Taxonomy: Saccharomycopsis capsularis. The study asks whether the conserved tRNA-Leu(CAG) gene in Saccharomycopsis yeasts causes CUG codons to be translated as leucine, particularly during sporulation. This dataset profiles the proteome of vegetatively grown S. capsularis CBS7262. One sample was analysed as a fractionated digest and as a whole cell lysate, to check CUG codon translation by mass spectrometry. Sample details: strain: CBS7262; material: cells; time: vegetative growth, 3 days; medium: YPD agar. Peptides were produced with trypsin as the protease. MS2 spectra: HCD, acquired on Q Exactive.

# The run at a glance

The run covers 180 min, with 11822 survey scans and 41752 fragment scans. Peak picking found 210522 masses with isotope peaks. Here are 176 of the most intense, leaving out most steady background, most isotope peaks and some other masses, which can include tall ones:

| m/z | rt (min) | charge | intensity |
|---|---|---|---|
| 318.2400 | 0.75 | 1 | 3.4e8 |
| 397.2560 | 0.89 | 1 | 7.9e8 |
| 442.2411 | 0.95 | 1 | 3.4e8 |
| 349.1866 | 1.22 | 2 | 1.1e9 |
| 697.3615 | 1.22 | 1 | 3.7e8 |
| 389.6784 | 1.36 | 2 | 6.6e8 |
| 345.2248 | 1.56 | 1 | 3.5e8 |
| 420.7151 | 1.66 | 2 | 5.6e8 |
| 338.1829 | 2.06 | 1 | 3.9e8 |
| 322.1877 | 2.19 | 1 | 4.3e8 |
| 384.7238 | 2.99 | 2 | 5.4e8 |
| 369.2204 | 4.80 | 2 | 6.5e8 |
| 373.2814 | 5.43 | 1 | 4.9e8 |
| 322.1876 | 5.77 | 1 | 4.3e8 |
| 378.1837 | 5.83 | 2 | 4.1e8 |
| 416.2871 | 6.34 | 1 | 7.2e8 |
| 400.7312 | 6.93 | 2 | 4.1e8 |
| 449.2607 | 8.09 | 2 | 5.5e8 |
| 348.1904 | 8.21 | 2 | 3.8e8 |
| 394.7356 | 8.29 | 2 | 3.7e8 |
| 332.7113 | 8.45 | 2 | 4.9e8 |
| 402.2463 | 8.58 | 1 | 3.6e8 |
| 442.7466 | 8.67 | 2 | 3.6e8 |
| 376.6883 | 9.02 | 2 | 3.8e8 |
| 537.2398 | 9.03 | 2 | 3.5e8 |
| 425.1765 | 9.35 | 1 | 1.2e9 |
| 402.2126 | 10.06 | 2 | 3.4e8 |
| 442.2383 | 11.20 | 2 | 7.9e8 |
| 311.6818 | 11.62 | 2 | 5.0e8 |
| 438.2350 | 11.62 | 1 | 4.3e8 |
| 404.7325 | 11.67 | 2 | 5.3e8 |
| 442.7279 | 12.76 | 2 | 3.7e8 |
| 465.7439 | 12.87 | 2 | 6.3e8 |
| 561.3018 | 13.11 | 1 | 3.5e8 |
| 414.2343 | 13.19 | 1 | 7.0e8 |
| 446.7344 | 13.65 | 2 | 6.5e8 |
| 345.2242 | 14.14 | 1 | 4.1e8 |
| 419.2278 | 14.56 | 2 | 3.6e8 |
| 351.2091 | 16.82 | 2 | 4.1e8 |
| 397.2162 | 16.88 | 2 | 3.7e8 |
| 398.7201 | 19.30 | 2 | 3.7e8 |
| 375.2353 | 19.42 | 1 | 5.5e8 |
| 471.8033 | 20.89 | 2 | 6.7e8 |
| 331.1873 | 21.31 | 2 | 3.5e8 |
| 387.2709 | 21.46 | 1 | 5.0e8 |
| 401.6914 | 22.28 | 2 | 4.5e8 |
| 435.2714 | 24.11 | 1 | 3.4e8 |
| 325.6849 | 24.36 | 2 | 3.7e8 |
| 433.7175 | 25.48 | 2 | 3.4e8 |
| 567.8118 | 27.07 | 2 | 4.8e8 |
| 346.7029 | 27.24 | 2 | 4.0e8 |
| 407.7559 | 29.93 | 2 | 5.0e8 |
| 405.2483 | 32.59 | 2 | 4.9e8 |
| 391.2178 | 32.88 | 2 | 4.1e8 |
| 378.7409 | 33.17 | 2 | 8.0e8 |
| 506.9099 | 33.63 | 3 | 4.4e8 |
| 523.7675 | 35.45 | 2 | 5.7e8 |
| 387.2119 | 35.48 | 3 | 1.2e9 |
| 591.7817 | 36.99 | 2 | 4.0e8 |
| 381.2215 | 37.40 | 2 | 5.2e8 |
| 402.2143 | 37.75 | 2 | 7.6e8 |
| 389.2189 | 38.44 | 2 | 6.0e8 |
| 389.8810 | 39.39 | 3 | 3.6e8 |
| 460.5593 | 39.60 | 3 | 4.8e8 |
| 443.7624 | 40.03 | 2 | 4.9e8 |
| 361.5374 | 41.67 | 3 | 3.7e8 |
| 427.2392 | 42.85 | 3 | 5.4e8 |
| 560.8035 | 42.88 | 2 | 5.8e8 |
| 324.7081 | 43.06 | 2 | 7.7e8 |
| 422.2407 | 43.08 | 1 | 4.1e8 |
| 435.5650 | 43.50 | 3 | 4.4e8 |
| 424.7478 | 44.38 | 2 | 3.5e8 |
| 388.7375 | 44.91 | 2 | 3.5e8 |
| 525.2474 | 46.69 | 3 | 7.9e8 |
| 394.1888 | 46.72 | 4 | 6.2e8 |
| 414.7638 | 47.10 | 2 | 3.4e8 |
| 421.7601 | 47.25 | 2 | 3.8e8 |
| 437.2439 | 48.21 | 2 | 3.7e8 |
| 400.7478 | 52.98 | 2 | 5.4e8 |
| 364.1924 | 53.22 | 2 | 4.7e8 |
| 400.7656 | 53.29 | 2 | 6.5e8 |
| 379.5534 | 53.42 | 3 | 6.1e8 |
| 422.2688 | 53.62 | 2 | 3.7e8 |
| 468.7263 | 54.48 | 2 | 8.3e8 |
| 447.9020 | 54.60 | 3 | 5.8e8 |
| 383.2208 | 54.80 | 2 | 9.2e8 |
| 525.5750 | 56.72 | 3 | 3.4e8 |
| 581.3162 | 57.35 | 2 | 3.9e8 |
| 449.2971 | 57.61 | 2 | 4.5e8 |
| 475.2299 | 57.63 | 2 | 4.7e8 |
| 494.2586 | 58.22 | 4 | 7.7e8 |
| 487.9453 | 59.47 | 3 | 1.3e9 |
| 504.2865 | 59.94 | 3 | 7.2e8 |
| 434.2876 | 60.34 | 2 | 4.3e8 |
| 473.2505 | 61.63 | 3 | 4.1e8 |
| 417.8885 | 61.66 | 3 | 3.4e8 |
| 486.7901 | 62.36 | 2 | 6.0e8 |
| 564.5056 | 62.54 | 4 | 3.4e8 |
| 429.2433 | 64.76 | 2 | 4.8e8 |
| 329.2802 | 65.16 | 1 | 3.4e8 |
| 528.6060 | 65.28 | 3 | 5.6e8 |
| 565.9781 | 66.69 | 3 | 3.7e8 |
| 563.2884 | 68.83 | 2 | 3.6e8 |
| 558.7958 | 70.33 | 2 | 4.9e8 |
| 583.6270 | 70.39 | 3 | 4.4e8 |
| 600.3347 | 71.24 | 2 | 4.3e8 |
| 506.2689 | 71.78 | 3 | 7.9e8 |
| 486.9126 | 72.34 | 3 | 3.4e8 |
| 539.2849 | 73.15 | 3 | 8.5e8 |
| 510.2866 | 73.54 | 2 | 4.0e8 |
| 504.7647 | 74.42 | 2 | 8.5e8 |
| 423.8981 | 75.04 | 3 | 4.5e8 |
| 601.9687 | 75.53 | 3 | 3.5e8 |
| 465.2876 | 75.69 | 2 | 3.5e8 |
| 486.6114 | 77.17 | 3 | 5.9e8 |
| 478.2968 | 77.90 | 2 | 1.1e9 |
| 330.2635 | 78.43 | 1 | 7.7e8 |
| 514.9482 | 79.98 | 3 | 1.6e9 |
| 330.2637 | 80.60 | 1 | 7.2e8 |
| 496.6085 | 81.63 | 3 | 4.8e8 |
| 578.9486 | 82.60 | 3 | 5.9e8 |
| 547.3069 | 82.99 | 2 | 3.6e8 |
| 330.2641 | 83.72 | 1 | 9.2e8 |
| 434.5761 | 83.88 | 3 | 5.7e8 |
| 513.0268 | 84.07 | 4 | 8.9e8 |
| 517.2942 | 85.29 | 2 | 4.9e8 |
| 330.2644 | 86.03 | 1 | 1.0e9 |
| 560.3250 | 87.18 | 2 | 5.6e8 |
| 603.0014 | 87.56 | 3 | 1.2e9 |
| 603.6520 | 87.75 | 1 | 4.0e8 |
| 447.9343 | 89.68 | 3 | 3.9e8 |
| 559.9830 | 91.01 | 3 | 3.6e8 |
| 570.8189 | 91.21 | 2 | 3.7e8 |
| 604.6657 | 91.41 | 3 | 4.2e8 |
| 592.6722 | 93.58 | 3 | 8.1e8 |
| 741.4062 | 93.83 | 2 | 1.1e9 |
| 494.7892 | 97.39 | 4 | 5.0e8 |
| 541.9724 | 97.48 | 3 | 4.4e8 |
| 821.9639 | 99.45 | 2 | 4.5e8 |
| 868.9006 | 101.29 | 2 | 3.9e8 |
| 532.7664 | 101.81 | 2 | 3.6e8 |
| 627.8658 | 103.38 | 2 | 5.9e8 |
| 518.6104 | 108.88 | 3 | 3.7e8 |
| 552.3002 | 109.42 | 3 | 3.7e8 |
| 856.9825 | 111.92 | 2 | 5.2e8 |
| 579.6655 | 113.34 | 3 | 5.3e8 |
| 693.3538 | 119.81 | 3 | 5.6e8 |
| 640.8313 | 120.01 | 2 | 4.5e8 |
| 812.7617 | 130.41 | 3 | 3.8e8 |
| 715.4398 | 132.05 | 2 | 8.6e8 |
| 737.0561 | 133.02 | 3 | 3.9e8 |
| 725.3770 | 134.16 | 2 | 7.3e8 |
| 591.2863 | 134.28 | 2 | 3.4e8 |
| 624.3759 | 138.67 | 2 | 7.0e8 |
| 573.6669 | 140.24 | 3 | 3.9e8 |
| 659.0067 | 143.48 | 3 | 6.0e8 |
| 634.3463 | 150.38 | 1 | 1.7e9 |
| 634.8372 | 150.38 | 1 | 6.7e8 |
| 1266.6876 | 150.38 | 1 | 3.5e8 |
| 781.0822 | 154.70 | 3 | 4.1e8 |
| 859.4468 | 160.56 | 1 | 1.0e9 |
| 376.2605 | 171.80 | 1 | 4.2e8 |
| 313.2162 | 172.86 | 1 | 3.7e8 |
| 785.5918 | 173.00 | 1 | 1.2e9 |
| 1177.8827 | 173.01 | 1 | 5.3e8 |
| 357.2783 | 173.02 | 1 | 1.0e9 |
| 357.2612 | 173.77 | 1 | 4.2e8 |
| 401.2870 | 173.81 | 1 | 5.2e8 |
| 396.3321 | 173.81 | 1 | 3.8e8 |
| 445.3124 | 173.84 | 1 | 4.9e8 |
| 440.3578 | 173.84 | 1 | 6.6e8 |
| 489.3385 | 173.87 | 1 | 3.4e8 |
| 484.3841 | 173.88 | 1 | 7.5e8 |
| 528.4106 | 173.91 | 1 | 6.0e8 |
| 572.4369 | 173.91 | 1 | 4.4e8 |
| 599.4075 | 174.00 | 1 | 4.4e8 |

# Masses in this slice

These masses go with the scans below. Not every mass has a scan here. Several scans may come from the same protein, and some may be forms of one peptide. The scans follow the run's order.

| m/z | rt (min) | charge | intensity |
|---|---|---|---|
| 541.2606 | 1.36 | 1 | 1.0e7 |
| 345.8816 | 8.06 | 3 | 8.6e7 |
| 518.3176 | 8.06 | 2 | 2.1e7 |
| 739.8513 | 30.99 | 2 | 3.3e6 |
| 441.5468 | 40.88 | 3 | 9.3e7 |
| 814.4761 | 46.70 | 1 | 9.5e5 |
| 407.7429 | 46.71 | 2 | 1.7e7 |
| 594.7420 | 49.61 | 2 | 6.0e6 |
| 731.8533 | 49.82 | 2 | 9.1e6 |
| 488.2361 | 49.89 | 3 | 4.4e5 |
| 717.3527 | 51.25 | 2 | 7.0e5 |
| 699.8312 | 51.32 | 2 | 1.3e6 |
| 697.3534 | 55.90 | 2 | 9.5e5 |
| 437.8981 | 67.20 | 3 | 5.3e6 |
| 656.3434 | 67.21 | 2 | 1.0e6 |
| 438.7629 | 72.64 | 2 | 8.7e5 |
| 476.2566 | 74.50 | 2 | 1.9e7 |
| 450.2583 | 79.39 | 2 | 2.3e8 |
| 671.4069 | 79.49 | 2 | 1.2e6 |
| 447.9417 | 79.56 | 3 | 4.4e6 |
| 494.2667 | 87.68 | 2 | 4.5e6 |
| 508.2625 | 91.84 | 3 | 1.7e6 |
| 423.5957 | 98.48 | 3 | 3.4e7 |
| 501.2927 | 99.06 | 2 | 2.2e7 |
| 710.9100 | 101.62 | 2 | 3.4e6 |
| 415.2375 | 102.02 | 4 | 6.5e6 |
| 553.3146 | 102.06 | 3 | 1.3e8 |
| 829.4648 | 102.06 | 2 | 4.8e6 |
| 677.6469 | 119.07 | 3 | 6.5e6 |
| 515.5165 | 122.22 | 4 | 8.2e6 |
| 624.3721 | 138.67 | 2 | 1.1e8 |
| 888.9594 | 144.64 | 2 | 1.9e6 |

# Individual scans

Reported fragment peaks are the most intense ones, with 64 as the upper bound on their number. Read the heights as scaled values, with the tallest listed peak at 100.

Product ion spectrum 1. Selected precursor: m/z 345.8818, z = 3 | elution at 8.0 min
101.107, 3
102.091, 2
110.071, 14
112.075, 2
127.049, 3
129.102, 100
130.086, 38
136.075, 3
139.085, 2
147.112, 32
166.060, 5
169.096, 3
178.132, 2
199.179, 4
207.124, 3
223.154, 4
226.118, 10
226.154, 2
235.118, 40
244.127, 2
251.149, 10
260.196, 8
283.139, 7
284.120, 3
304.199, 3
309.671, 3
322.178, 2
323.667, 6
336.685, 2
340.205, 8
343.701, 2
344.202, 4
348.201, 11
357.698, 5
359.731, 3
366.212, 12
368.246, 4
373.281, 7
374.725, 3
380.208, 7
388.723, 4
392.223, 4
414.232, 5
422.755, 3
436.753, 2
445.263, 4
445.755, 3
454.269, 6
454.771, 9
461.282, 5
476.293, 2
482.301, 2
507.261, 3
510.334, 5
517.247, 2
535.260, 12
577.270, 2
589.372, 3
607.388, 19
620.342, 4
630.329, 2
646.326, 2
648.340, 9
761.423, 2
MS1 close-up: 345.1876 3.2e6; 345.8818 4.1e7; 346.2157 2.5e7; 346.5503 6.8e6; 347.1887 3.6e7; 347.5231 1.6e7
Matches:
* KGDKPHLLK: 0.99
Fragment ions: a1+ 101.107 | Imm-H 110.071 | y1-H2O+ 129.102 | y1-NH3+ 130.086 | y1+ 147.112 | b2-NH3+ 169.096 | y2+ 260.196 | b3-H2O+ 283.139 | b3-NH3+ 284.120 | y5++ 304.199 | b6-NH3++ 323.667 | precursor-NH3+++ 340.205 | int(PHL) 348.201 | y6-NH3++ 359.731 | y6++ 368.246 | y3+ 373.281 | b7-NH3++ 380.208 | b7++ 388.723 | b8-NH3++ 436.753 | b8++ 445.263 | y8-NH3++ 445.755 | y8++ 454.269 | int(PHLL) 461.282 | int(KPHL) 476.293 | y4+ 510.334 | y5+ 607.388 | b6-NH3+ 646.326

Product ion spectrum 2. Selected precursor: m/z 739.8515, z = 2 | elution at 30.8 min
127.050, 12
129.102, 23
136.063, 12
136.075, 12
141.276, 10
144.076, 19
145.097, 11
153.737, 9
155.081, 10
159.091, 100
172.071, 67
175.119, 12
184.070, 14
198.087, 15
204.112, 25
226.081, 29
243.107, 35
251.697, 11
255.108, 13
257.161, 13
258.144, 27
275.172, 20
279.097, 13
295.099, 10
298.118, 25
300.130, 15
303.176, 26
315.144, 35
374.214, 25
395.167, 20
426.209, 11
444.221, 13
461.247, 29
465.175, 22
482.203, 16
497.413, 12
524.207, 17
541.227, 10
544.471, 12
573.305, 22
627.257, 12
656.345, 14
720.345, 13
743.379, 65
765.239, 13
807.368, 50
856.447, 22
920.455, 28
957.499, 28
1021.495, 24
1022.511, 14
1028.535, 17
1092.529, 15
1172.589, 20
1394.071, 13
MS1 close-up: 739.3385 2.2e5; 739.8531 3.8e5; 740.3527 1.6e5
Matches:
* NGAGSATLSM[Oxidation]AQAGAR: 0.99
Fragment ions: a2+ 144.076 | b2+ 172.071 | y1+ 175.119 | b3-NH3+ 226.081 | b3+ 243.107 | b4+ 300.130 | y3+ 303.176 | y4+ 374.214 | b7-H2O+ 541.227 | y6+ 573.305 | y7-CH4SO+ 656.345 | y7+ 720.345 | y8-CH4SO+ 743.379 | y8+ 807.368 | y9+ 920.455 | y10+ 1021.495 | y11+ 1092.529 | y13-CH4SO+ 1172.589

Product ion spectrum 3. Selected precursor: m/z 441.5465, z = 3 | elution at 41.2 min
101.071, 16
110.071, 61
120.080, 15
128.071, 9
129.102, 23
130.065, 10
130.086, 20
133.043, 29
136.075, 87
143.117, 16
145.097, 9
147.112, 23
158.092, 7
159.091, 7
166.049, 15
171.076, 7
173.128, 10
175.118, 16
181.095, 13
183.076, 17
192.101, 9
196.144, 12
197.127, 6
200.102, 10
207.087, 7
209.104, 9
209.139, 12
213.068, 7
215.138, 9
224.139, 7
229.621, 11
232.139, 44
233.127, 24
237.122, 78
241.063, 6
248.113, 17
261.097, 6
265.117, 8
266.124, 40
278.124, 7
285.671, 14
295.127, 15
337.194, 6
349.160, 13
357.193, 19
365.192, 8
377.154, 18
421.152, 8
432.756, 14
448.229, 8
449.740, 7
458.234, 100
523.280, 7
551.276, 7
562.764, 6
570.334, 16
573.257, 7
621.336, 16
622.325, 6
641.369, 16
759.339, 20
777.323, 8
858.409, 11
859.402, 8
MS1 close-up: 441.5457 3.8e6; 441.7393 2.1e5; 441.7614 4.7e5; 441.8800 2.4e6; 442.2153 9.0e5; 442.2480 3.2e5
Matches: no reliable match

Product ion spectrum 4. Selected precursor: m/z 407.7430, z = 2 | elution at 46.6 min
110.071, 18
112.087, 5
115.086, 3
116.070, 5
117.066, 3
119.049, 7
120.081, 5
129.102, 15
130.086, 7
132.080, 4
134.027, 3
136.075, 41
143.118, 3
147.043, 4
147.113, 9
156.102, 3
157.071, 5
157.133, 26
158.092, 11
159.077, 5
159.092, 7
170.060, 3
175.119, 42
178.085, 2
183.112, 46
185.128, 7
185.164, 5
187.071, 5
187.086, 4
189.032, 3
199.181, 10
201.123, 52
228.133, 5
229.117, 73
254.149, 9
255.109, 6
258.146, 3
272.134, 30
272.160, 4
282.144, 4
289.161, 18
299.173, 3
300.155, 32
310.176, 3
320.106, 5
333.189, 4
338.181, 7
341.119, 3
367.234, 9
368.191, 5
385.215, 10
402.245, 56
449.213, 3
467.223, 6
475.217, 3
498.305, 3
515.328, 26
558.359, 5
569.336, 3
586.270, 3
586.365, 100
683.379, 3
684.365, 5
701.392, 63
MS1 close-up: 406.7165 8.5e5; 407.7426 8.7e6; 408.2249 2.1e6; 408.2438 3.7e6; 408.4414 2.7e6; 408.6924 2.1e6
Matches:
* LDALINR: 0.95
Fragment ions: Imm-R-NH3 112.087 | int(AL-CO) 157.133 | y1-NH3+ 158.092 | int(DA-CO) 159.077 | y1+ 175.119 | int(AL) 185.128 | int(DA) 187.071 | a2+ 201.123 | int(IN) 228.133 | b2+ 229.117 | y2-NH3+ 272.134 | a3+ 272.160 | b3-H2O+ 282.144 | y2+ 289.161 | b3+ 300.155 | y3-NH3+ 385.215 | y3+ 402.245 | y4-NH3+ 498.305 | y4+ 515.328 | y5-NH3+ 569.336 | y5+ 586.365 | y6-H2O+ 683.379 | y6-NH3+ 684.365 | y6+ 701.392

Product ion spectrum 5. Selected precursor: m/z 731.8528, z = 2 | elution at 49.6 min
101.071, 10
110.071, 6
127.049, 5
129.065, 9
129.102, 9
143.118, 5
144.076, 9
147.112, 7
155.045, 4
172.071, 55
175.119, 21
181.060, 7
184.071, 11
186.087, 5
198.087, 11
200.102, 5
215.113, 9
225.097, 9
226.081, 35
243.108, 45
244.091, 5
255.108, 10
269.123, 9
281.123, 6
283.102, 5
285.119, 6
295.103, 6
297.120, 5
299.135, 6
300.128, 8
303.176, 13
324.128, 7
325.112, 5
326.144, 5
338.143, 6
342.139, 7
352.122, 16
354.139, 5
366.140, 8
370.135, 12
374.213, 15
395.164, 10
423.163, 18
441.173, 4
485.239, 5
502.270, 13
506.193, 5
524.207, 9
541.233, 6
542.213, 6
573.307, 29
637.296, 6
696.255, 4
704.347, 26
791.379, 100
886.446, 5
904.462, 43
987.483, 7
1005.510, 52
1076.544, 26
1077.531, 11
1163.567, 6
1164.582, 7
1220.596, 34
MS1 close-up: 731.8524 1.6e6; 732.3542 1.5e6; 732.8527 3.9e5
Against scan 2, the neutral mass is about 16.00 Da lighter. Recurring here: scan 2's b2+, b3+, b4+, y1+, y3+, y4+ and y6+. Shifted by that mass: scan 2's y7+ to 704.347, y8+ to 791.379, y9+ to 904.462, y10+ to 1005.510, y11+ to 1076.544.
Matches:
* NGAGSATLSMAQAGAR: 0.99
Fragment ions: Imm-Q 101.071 | int(GA) 129.065 | a2+ 144.076 | b2-NH3+ 155.045 | b2+ 172.071 | y1+ 175.119 | int(GAG) 186.087 | int(AQ) 200.102 | a3+ 215.113 | b3-H2O+ 225.097 | b3-NH3+ 226.081 | b3+ 243.108 | b4-NH3+ 283.102 | b4+ 300.128 | y3+ 303.176 | b5-NH3+ 370.135 | y4+ 374.213 | b6-NH3+ 441.173 | y5-NH3+ 485.239 | y5+ 502.270 | b7-H2O+ 541.233 | b7-NH3+ 542.213 | y6+ 573.307 | y7+ 704.347 | y8+ 791.379 | y9-H2O+ 886.446 | y9+ 904.462 | y10+ 1005.510 | y11+ 1076.544 | y12+ 1163.567 | y13+ 1220.596

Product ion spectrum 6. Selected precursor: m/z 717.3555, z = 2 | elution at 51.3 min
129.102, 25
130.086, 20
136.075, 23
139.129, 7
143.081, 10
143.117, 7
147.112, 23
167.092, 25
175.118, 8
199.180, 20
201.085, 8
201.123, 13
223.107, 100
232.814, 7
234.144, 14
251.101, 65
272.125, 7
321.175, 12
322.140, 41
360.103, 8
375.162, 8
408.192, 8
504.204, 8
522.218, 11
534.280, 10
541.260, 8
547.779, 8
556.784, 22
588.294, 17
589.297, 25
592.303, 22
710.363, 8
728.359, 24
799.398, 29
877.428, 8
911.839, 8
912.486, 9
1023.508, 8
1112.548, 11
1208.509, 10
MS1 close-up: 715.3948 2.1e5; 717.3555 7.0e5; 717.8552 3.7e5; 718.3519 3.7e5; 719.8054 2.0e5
Matches:
* SYAAEIAH[Carbamidomethyl]NVSSK: 0.90
Fragment ions: y1-H2O+ 129.102 | y1-NH3+ 130.086 | Imm-Y 136.075 | int(AA) 143.081 | y1+ 147.112 | int(AE) 201.085 | a2+ 223.107 | y2+ 234.144 | b2+ 251.101 | int(AAE) 272.125 | y3+ 321.175 | b3+ 322.140 | b4-H2O+ 375.162 | b5-H2O+ 504.204 | b5+ 522.218 | y5+ 534.280 | y10-H2O++ 547.779 | y10++ 556.784 | y11++ 592.303 | y6-H2O+ 710.363 | y6+ 728.359 | y7+ 799.398 | y8+ 912.486 | y9-H2O+ 1023.508 | y10+ 1112.548

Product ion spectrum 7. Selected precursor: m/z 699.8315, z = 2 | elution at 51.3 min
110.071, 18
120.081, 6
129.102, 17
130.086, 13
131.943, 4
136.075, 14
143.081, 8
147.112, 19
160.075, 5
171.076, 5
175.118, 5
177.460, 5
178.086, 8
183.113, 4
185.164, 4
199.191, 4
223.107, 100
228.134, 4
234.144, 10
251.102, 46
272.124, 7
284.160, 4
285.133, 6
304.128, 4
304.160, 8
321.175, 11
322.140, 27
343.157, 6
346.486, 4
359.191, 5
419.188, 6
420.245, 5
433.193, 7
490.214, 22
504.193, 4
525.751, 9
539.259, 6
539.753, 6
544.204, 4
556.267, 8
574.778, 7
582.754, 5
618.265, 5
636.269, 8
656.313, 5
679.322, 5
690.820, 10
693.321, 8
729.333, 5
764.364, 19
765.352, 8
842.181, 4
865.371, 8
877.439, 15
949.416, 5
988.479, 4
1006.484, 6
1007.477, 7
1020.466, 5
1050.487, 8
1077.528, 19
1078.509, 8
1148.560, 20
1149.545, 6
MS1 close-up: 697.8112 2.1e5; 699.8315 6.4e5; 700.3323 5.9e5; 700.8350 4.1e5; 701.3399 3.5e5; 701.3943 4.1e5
Matches: unidentified

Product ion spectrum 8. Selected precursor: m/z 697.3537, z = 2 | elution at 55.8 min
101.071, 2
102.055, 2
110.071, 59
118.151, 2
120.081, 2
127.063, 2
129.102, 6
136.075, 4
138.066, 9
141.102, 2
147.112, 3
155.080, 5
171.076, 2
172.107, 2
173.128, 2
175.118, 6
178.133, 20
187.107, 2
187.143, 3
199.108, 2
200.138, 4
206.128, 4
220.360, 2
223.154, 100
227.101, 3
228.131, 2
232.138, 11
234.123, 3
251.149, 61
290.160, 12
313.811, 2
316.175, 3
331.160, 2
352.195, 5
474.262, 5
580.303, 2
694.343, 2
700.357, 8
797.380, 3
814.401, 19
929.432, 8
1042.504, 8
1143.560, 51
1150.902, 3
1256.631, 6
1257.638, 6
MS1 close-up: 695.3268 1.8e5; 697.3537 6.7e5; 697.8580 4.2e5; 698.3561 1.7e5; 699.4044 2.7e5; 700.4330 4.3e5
Matches:
* HITIDNPELEGR: 0.99
Fragment ions: Imm-E 102.055 | Imm-H 110.071 | y1+ 175.118 | int(PE-CO) 199.108 | a2+ 223.154 | int(PE) 227.101 | y2+ 232.138 | b2+ 251.149 | b3+ 352.195 | y4+ 474.262 | b5+ 580.303 | b6+ 694.343 | y6+ 700.357 | y7-NH3+ 797.380 | y7+ 814.401 | y8+ 929.432 | y9+ 1042.504 | y10+ 1143.560 | y11+ 1256.631 | y11+ iso1 1257.638

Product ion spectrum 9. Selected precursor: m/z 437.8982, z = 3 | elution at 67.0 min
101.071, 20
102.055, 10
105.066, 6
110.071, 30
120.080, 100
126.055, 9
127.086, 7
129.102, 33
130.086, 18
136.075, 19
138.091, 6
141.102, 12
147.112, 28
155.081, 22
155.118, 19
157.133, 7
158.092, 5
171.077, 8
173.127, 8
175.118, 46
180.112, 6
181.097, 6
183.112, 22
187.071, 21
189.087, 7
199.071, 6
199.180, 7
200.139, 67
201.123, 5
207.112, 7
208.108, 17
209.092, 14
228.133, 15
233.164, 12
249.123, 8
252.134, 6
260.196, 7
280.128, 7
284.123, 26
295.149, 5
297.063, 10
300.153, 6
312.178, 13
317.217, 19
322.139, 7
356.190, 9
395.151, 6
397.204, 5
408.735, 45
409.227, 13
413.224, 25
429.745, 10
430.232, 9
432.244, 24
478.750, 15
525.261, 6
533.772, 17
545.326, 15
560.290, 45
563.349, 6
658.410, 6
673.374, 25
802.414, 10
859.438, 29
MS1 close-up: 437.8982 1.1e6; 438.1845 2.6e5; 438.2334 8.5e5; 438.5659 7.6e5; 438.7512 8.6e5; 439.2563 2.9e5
Matches:
* NLQPGEIFTHR: 0.99
Fragment ions: Imm-Q 101.071 | Imm-E 102.055 | Imm-H 110.071 | Imm-F 120.080 | int(PG-CO) 127.086 | int(PG) 155.081 | y1-NH3+ 158.092 | y1+ 175.118 | int(GE) 187.071 | a2+ 200.139 | y3++ 207.112 | b2+ 228.133 | int(FT) 249.123 | int(PGE) 284.123 | y2-NH3+ 295.149 | int(GEI) 300.153 | y2+ 312.178 | b3+ 356.190 | int(PGEI) 397.204 | y3+ 413.224 | y8++ 478.750 | y9-H2O++ 533.772 | y4+ 560.290 | y5+ 673.374 | y6+ 802.414 | y7+ 859.438

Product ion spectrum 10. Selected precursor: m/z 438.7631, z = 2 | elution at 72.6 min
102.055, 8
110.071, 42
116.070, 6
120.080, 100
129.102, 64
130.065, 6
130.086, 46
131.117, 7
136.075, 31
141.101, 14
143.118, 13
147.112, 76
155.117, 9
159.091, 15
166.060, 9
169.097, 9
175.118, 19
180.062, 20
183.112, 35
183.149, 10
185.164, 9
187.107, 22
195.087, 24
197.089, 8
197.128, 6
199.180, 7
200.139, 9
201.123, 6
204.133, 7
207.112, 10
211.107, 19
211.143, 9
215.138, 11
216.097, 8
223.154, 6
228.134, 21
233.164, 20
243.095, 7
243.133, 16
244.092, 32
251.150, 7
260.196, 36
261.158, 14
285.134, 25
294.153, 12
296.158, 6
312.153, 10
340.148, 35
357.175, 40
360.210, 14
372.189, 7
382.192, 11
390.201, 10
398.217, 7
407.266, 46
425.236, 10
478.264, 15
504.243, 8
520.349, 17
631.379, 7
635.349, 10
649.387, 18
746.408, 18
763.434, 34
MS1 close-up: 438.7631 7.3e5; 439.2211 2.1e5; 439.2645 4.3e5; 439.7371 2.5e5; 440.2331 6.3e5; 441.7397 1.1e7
Matches:
* LNEILFK: 0.75
* INELIFK: 0.10
* LNELLFK: 0.10
The sequence fits with Ile and with Leu.
Fragment ions under the best match: Imm-E 102.055 | Imm-F 120.080 | y1-H2O+ 129.102 | y1-NH3+ 130.086 | y1+ 147.112 | a2+ 200.139 | b2-NH3+ 211.107 | int(EI-CO) 215.138 | int(NE-CO) 216.097 | b2+ 228.134 | int(LF-CO) 233.164 | int(EI) 243.133 | int(NE) 244.092 | int(LF) 261.158 | b3-NH3+ 340.148 | b3+ 357.175 | y3+ 407.266 | y4+ 520.349 | y5-H2O+ 631.379 | y5+ 649.387 | y6-NH3+ 746.408 | y6+ 763.434

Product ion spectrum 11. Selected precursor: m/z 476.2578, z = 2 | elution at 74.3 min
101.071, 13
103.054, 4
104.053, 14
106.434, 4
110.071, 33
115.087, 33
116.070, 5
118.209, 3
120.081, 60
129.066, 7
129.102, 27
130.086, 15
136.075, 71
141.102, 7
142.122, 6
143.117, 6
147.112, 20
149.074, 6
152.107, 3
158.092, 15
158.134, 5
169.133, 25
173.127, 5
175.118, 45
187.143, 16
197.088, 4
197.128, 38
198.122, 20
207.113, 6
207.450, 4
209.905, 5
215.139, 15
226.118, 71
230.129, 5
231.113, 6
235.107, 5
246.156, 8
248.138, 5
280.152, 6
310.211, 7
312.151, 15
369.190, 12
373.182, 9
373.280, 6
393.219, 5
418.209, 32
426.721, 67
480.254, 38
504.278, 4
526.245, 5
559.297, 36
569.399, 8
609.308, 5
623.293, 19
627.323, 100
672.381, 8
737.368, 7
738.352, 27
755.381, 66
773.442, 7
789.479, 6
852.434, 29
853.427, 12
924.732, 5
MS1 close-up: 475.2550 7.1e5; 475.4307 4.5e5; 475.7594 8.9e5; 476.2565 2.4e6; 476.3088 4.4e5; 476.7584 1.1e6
Matches:
* VPQFSFAR: 0.99
Fragment ions: Imm-Q 101.071 | Imm-F 120.081 | y1-NH3+ 158.092 | a2+ 169.133 | y1+ 175.118 | b2+ 197.128 | int(PQ-CO) 198.122 | int(FS-CO) 207.113 | int(PQ) 226.118 | int(FS) 235.107 | y2+ 246.156 | y6-H2O++ 369.190 | y3+ 393.219 | y7-NH3++ 418.209 | y7++ 426.721 | y4+ 480.254 | y5-H2O+ 609.308 | y5+ 627.323 | y6-H2O+ 737.368 | y6-NH3+ 738.352 | y6+ 755.381 | y7+ 852.434

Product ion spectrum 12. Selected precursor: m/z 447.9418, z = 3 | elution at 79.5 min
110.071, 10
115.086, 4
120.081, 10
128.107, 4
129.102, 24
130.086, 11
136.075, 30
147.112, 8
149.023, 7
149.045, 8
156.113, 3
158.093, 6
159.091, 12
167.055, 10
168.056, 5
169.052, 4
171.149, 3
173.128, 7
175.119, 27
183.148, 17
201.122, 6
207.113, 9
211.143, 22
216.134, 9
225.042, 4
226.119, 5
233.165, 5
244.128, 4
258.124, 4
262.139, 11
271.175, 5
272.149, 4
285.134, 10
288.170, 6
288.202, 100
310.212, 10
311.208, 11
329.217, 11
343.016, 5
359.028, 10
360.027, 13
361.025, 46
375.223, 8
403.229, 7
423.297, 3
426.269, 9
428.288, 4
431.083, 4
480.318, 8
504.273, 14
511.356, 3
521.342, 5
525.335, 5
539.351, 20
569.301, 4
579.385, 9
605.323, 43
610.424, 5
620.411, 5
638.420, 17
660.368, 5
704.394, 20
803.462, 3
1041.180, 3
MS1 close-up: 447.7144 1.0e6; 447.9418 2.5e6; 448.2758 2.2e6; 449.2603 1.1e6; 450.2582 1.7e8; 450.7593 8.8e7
Matches:
* SKLPLVVTTDLR: 0.99
Fragment ions: y1-NH3+ 158.093 | int(VT-CO) 173.128 | y1+ 175.119 | int(LP-CO) 183.148 | int(VT) 201.122 | int(LP) 211.143 | b2+ 216.134 | y4-NH3++ 244.128 | y2-NH3+ 271.175 | y2+ 288.202 | int(PLV) 310.212 | b3-H2O+ 311.208 | b3+ 329.217 | y3+ 403.229 | int(LPLV) 423.297 | b4+ 426.269 | y4+ 504.273 | a5+ 511.356 | b5-H2O+ 521.342 | b5+ 539.351 | y5+ 605.323 | a6+ 610.424 | b6-H2O+ 620.411 | b6+ 638.420 | y6+ 704.394 | y7+ 803.462

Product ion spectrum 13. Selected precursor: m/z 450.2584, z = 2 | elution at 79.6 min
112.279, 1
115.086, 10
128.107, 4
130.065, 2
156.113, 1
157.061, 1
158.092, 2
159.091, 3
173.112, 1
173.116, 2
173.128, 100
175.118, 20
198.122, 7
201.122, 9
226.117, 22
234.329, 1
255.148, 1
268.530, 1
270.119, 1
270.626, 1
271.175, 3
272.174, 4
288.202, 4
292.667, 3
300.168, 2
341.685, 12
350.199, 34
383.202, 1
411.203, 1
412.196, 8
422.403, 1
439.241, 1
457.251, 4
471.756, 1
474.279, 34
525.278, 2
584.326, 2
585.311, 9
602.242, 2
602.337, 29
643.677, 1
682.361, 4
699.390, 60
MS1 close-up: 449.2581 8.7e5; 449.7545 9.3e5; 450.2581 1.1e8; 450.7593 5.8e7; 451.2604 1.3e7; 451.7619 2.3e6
Matches:
* SLPQWIR: 0.50
* SLPQWLR: 0.50
The sequence fits with Ile and with Leu.
Fragment ions under the best match: y1-NH3+ 158.092 | Imm-W 159.091 | a2+ 173.128 | y1+ 175.118 | int(PQ-CO) 198.122 | b2+ 201.122 | int(PQ) 226.117 | y2-NH3+ 271.175 | int(WI-CO) 272.174 | y2+ 288.202 | int(WI) 300.168 | y5-NH3++ 341.685 | y5++ 350.199 | int(PQW) 412.196 | y3-NH3+ 457.251 | y3+ 474.279 | int(LPQW) 525.278 | y4-H2O+ 584.326 | y4-NH3+ 585.311 | y4+ 602.337 | y5-NH3+ 682.361 | y5+ 699.390

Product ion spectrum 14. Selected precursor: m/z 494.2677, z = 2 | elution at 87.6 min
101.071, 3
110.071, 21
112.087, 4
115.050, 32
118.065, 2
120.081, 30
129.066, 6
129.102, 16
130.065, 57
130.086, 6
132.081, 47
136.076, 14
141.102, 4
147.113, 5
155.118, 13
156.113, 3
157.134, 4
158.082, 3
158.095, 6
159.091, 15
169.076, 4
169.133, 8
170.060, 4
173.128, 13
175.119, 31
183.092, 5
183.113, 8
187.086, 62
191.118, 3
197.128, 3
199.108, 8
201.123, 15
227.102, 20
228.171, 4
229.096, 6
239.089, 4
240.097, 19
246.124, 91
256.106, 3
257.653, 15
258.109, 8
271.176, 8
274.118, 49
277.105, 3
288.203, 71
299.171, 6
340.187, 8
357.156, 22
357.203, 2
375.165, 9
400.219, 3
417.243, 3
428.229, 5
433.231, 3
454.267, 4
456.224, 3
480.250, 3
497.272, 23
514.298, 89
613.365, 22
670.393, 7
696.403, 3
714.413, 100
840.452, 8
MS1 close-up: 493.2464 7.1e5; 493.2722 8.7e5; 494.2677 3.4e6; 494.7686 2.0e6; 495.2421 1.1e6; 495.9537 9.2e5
Matches:
* SWTVPELR: 0.99
Fragment ions: Imm-R-NH3 112.087 | y1-NH3+ 158.095 | Imm-W 159.091 | int(VP-CO) 169.133 | int(TV-CO) 173.128 | y1+ 175.119 | int(TV-H2O) 183.113 | int(VP) 197.128 | int(PE-CO) 199.108 | int(TV) 201.123 | int(PE) 227.102 | a2+ 246.124 | b2-H2O+ 256.106 | y4++ 257.653 | y2-NH3+ 271.176 | b2+ 274.118 | y2+ 288.203 | int(PEL) 340.187 | b3-H2O+ 357.156 | b3+ 375.165 | y3-NH3+ 400.219 | y3+ 417.243 | b4-H2O+ 456.224 | y4-NH3+ 497.272 | y4+ 514.298 | y5+ 613.365 | y6-H2O+ 696.403 | y6+ 714.413

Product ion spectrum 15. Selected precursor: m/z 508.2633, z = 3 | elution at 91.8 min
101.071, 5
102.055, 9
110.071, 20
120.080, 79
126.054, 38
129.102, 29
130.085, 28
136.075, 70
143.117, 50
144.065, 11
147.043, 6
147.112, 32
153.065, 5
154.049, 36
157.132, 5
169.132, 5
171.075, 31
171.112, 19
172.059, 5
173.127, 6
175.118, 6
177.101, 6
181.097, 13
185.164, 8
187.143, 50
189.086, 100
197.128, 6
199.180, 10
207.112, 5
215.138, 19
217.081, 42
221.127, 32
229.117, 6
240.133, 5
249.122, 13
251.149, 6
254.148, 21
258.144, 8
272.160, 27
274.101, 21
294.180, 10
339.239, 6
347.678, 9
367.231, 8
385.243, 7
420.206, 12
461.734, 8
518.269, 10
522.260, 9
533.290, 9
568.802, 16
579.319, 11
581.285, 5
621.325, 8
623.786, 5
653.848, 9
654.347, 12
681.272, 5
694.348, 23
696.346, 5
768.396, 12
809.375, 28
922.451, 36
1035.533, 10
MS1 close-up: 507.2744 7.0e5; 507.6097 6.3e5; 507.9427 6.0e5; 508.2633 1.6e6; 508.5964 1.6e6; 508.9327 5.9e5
Matches:
* TEGLSLLDDRFEK: 0.99
Fragment ions: Imm-E 102.055 | Imm-F 120.080 | y1-H2O+ 129.102 | y1-NH3+ 130.085 | y1+ 147.112 | y2-H2O+ 258.144 | y5++ 347.678 | y7++ 461.734 | y8++ 518.269 | y4+ 579.319 | y5+ 694.348 | y6+ 809.375 | y7+ 922.451 | y8+ 1035.533

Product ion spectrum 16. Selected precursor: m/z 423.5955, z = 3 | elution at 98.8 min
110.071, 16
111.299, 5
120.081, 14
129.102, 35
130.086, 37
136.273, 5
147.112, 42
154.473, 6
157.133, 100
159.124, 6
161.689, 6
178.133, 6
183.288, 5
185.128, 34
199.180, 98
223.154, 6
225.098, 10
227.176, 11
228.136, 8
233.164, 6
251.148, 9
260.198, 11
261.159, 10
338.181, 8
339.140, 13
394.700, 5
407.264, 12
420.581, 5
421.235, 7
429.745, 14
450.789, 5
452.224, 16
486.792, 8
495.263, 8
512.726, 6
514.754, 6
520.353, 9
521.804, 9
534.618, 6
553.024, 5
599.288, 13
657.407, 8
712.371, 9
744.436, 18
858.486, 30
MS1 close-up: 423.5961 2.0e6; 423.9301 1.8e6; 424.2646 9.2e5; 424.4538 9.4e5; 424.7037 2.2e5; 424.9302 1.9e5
Matches: no confident match

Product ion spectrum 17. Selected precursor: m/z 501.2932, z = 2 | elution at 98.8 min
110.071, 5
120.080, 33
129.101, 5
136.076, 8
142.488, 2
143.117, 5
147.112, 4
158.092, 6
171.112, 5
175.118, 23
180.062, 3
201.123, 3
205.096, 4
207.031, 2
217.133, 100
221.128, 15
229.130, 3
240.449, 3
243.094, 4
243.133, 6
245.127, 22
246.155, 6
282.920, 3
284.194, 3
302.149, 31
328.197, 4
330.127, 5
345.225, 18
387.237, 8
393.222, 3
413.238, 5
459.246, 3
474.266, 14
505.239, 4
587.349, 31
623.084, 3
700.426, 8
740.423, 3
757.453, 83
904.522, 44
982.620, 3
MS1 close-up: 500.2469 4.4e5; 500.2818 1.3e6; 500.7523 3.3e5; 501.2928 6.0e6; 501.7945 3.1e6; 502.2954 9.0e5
Matches:
* PFGILEVAR: 0.90
* PFGLLEVAR: 0.05
The sequence fits with Ile and with Leu.
Fragment ions under the best match: Imm-F 120.080 | int(GI-CO) 143.117 | y1-NH3+ 158.092 | int(GI) 171.112 | y1+ 175.118 | int(FG) 205.096 | a2+ 217.133 | y2-NH3+ 229.130 | int(LE) 243.133 | b2+ 245.127 | y2+ 246.155 | int(GIL) 284.194 | b3+ 302.149 | y3-NH3+ 328.197 | y3+ 345.225 | int(GILE) 413.238 | y4+ 474.266 | y5+ 587.349 | y6+ 700.426 | y7-NH3+ 740.423 | y7+ 757.453 | y8+ 904.522

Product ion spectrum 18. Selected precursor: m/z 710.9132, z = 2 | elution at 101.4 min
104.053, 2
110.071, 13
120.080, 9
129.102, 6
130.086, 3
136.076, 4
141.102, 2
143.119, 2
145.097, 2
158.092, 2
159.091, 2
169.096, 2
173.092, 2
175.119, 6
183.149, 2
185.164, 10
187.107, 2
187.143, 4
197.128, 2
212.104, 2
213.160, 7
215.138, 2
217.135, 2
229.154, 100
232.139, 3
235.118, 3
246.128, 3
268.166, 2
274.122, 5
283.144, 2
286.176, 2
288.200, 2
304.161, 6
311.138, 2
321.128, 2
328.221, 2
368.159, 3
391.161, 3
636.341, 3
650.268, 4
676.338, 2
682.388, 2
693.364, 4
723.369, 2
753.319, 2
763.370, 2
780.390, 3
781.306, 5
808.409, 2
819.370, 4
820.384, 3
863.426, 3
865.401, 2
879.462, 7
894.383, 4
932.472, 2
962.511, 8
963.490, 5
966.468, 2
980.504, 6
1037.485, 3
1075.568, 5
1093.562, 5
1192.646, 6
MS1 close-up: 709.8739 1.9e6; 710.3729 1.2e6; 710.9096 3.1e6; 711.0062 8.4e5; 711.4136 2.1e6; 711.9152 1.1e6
Matches:
* VSVVGGHSGVTIVPL: 0.99
Fragment ions: Imm-H 110.071 | b2-H2O+ 169.096 | int(IV-CO) 185.164 | b2+ 187.107 | int(TI-CO) 187.143 | int(VP) 197.128 | int(IV) 213.160 | int(TI) 215.138 | y2+ 229.154 | b3-H2O+ 268.166 | b3+ 286.176 | y3+ 328.221 | b7+ 636.341 | b8+ 723.369 | b9+ 780.390 | b10+ 879.462 | b11-H2O+ 962.511 | b11+ 980.504 | b12-H2O+ 1075.568 | b13+ 1192.646

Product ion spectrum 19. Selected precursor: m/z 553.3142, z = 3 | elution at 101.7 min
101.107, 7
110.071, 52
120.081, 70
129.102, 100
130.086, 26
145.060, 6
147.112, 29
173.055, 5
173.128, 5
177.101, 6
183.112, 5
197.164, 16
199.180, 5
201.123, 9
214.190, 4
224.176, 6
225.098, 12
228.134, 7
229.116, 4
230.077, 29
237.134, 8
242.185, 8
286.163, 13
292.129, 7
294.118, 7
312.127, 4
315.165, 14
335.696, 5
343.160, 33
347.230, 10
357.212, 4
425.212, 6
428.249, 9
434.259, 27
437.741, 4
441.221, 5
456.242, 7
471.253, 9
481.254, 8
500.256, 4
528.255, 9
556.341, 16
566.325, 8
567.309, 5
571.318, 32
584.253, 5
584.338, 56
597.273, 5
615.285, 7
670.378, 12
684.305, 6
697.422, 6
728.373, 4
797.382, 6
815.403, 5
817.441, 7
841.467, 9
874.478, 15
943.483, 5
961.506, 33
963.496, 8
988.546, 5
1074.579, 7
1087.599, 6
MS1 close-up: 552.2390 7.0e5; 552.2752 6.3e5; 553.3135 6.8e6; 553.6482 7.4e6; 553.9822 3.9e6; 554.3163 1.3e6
Matches:
* KLDNILLTSPESLSK: 0.99
Fragment ions: a1+ 101.107 | y1-H2O+ 129.102 | y1-NH3+ 130.086 | y1+ 147.112 | a2+ 214.190 | b2-H2O+ 224.176 | b2+ 242.185 | int(LDN) 343.160 | y3+ 347.230 | b3+ 357.212 | y4+ 434.259 | int(LDNI) 456.242 | b4+ 471.253 | a5+ 556.341 | b5-H2O+ 566.325 | b5-NH3+ 567.309 | b5+ 584.338 | b6+ 697.422

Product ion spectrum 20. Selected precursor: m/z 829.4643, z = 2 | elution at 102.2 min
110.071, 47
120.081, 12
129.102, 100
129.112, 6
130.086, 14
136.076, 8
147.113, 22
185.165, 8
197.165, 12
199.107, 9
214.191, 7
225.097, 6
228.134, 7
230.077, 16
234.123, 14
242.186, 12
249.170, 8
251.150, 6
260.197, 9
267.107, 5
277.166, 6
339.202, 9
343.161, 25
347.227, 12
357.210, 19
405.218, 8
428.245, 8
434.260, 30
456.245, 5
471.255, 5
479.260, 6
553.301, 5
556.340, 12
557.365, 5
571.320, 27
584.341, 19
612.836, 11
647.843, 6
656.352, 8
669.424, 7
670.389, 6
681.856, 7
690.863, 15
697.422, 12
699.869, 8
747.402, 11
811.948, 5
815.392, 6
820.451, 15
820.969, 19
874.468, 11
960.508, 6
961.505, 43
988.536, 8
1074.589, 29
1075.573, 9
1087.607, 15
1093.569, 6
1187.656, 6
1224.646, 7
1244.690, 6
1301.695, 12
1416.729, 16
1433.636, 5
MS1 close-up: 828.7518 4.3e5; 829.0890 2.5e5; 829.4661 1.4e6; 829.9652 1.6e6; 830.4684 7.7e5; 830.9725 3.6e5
The same neutral mass as scan 19, at another charge. The peaks in common include scan 19's b2+, b3+, b4+, b5+, b6+, y1+, y3+ and y4+.
Matches:
* KLDNILLTSPESLSK: 0.98
Fragment ions: y1-H2O+ 129.102 | y1-NH3+ 130.086 | y1+ 147.113 | a2+ 214.191 | b2+ 242.186 | b3-H2O+ 339.202 | int(LDN) 343.161 | y3+ 347.227 | b3+ 357.210 | y4+ 434.260 | int(LDNI) 456.245 | b4+ 471.255 | a5+ 556.340 | b5+ 584.341 | b11++ 612.836 | b12-NH3++ 647.843 | b12++ 656.352 | a6+ 669.424 | b6+ 697.422 | y13-H2O++ 699.869 | y7+ 747.402 | precursor-H2O++ 820.451 | precursor-NH3++ 820.969 | y9+ 961.505 | y10+ 1074.589

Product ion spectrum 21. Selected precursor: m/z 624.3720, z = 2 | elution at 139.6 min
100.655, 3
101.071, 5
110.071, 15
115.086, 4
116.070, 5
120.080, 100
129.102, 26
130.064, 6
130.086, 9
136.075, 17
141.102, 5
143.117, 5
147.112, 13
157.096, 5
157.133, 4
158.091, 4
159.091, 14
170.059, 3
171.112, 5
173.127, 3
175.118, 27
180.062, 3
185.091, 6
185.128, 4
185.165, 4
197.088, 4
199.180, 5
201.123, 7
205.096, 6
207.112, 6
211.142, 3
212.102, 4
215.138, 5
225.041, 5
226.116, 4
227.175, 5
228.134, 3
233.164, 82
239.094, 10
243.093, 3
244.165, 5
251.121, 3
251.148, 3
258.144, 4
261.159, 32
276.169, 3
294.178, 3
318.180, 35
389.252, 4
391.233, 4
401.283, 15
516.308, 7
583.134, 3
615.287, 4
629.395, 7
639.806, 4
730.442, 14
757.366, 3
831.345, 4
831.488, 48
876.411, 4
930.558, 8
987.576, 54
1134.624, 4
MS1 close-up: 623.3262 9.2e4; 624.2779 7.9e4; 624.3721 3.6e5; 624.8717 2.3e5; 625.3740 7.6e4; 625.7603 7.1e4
Matches:
* LFGVTTLDILR: 0.99
Fragment ions: Imm-F 120.080 | int(GV-CO) 129.102 | int(GV) 157.096 | y1-NH3+ 158.091 | int(VT-CO) 173.127 | y1+ 175.118 | int(IL-CO) 199.180 | int(VT) 201.123 | int(FG) 205.096 | int(TL) 215.138 | int(IL) 227.175 | a2+ 233.164 | int(GVT) 258.144 | b2+ 261.159 | b3+ 318.180 | y3+ 401.283 | y4+ 516.308 | y5+ 629.395 | y6+ 730.442 | y7+ 831.488 | y8+ 930.558 | y9+ 987.576

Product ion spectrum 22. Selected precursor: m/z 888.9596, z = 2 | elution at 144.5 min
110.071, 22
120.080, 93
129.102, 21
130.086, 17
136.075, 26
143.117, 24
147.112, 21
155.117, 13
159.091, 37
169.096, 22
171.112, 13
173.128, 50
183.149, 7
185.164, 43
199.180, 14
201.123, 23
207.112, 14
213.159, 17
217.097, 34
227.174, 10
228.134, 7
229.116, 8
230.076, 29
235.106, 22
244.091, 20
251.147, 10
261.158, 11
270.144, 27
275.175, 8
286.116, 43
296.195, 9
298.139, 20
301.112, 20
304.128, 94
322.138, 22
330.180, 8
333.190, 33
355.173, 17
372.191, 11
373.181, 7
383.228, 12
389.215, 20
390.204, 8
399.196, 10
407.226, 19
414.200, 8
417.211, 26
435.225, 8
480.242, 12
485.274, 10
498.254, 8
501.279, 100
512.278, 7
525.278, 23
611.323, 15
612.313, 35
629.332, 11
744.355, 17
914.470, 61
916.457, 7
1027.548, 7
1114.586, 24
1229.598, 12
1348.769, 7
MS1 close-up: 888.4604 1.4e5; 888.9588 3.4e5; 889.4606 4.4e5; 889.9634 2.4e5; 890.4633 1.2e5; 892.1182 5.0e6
Matches: not identified

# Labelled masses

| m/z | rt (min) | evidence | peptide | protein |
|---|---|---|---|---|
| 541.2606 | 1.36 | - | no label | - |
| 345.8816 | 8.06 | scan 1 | KGDKPHLLK | 60S ribosomal protein L6 (A0AAV5QDS6) |
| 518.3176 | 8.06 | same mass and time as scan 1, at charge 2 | KGDKPHLLK | 60S ribosomal protein L6 (A0AAV5QDS6) |
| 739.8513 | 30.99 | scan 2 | NGAGSATLSM[Oxidation]AQAGAR | Malate dehydrogenase (A0AAV5QS28) |
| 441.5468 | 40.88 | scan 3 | no label | - |
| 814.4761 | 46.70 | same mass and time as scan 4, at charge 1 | LDALINR | Malate dehydrogenase (A0AAV5QS28) |
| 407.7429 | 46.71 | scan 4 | LDALINR | Malate dehydrogenase (A0AAV5QS28) |
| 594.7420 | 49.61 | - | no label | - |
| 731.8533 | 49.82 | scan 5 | NGAGSATLSMAQAGAR | Malate dehydrogenase (A0AAV5QS28) |
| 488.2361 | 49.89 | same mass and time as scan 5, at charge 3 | NGAGSATLSMAQAGAR | Malate dehydrogenase (A0AAV5QS28) |
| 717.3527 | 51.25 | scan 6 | SYAAEIAH[Carbamidomethyl]NVSSK | Ribosomal 60S subunit protein L32 (A0AAV5QFT0) |
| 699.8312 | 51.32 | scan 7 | no label | - |
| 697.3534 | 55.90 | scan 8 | HITIDNPELEGR | M-AAA protease subunit (A0AAV5QNH4) |
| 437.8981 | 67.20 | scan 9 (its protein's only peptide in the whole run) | NLQPGEIFTHR | Carbonic anhydrase (A0AAV5QIS6) (rests on one peptide) |
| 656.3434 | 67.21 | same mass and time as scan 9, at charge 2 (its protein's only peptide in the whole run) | NLQPGEIFTHR | Carbonic anhydrase (A0AAV5QIS6) (rests on one peptide) |
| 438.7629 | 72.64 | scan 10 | LNEILFK (I or L uncertain) | Ltv1 protein (A0AAV5QDU7) |
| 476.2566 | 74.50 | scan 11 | VPQFSFAR | Pyrimidine-specific carbamoyl phosphate synthase-aspartate carbamoyl transferase (A0AAV5QM84) |
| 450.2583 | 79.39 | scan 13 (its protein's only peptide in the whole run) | SLPQWIR (I or L uncertain) | Thioredoxin domain-containing protein (A0AAV5QGF7) (rests on one peptide) |
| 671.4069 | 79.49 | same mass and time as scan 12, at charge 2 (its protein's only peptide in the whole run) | SKLPLVVTTDLR | Probable electron transfer flavoprotein subunit beta (A0AAV5QRD1) (rests on one peptide) |
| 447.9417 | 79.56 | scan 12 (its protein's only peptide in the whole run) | SKLPLVVTTDLR | Probable electron transfer flavoprotein subunit beta (A0AAV5QRD1) (rests on one peptide) |
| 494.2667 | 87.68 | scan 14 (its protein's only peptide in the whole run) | SWTVPELR | Large ribosomal subunit protein uL29m (A0AAV5QQ07) (rests on one peptide) |
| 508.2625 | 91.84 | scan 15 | TEGLSLLDDRFEK | Ltv1 protein (A0AAV5QDU7) |
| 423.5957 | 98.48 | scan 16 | no label | - |
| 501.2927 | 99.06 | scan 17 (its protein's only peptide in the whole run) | PFGILEVAR | ACT domain-containing protein (A0AAV5QU45) (rests on one peptide) |
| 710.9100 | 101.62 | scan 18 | VSVVGGHSGVTIVPL | Malate dehydrogenase (A0AAV5QS28) |
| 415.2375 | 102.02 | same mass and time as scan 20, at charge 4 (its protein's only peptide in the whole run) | KLDNILLTSPESLSK | Serine/threonine protein kinase (A0AAV5QWS0) (rests on one peptide) |
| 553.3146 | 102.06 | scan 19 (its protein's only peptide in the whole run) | KLDNILLTSPESLSK | Serine/threonine protein kinase (A0AAV5QWS0) (rests on one peptide) |
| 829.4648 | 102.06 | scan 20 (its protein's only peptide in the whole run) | KLDNILLTSPESLSK | Serine/threonine protein kinase (A0AAV5QWS0) (rests on one peptide) |
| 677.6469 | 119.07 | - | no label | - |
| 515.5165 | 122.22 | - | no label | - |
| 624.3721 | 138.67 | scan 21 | LFGVTTLDILR | Malate dehydrogenase (A0AAV5QS28) |
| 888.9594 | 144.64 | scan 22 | no label | - |

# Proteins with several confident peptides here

- Scans 2, 4, 5, 18 and 21: 4 peptides of Malate dehydrogenase (DASC09_047050, A0AAV5QS28, Saccharomycopsis crataegensis). These scans cover residues 160-170, 188-202, 216-222 and 235-250 of its 335 residues.
- Scans 10 and 15: 2 peptides of Ltv1 protein (DASC09_002470, A0AAV5QDU7, Saccharomycopsis crataegensis). These scans cover residues 119-125 and 311-323 of its 400 residues.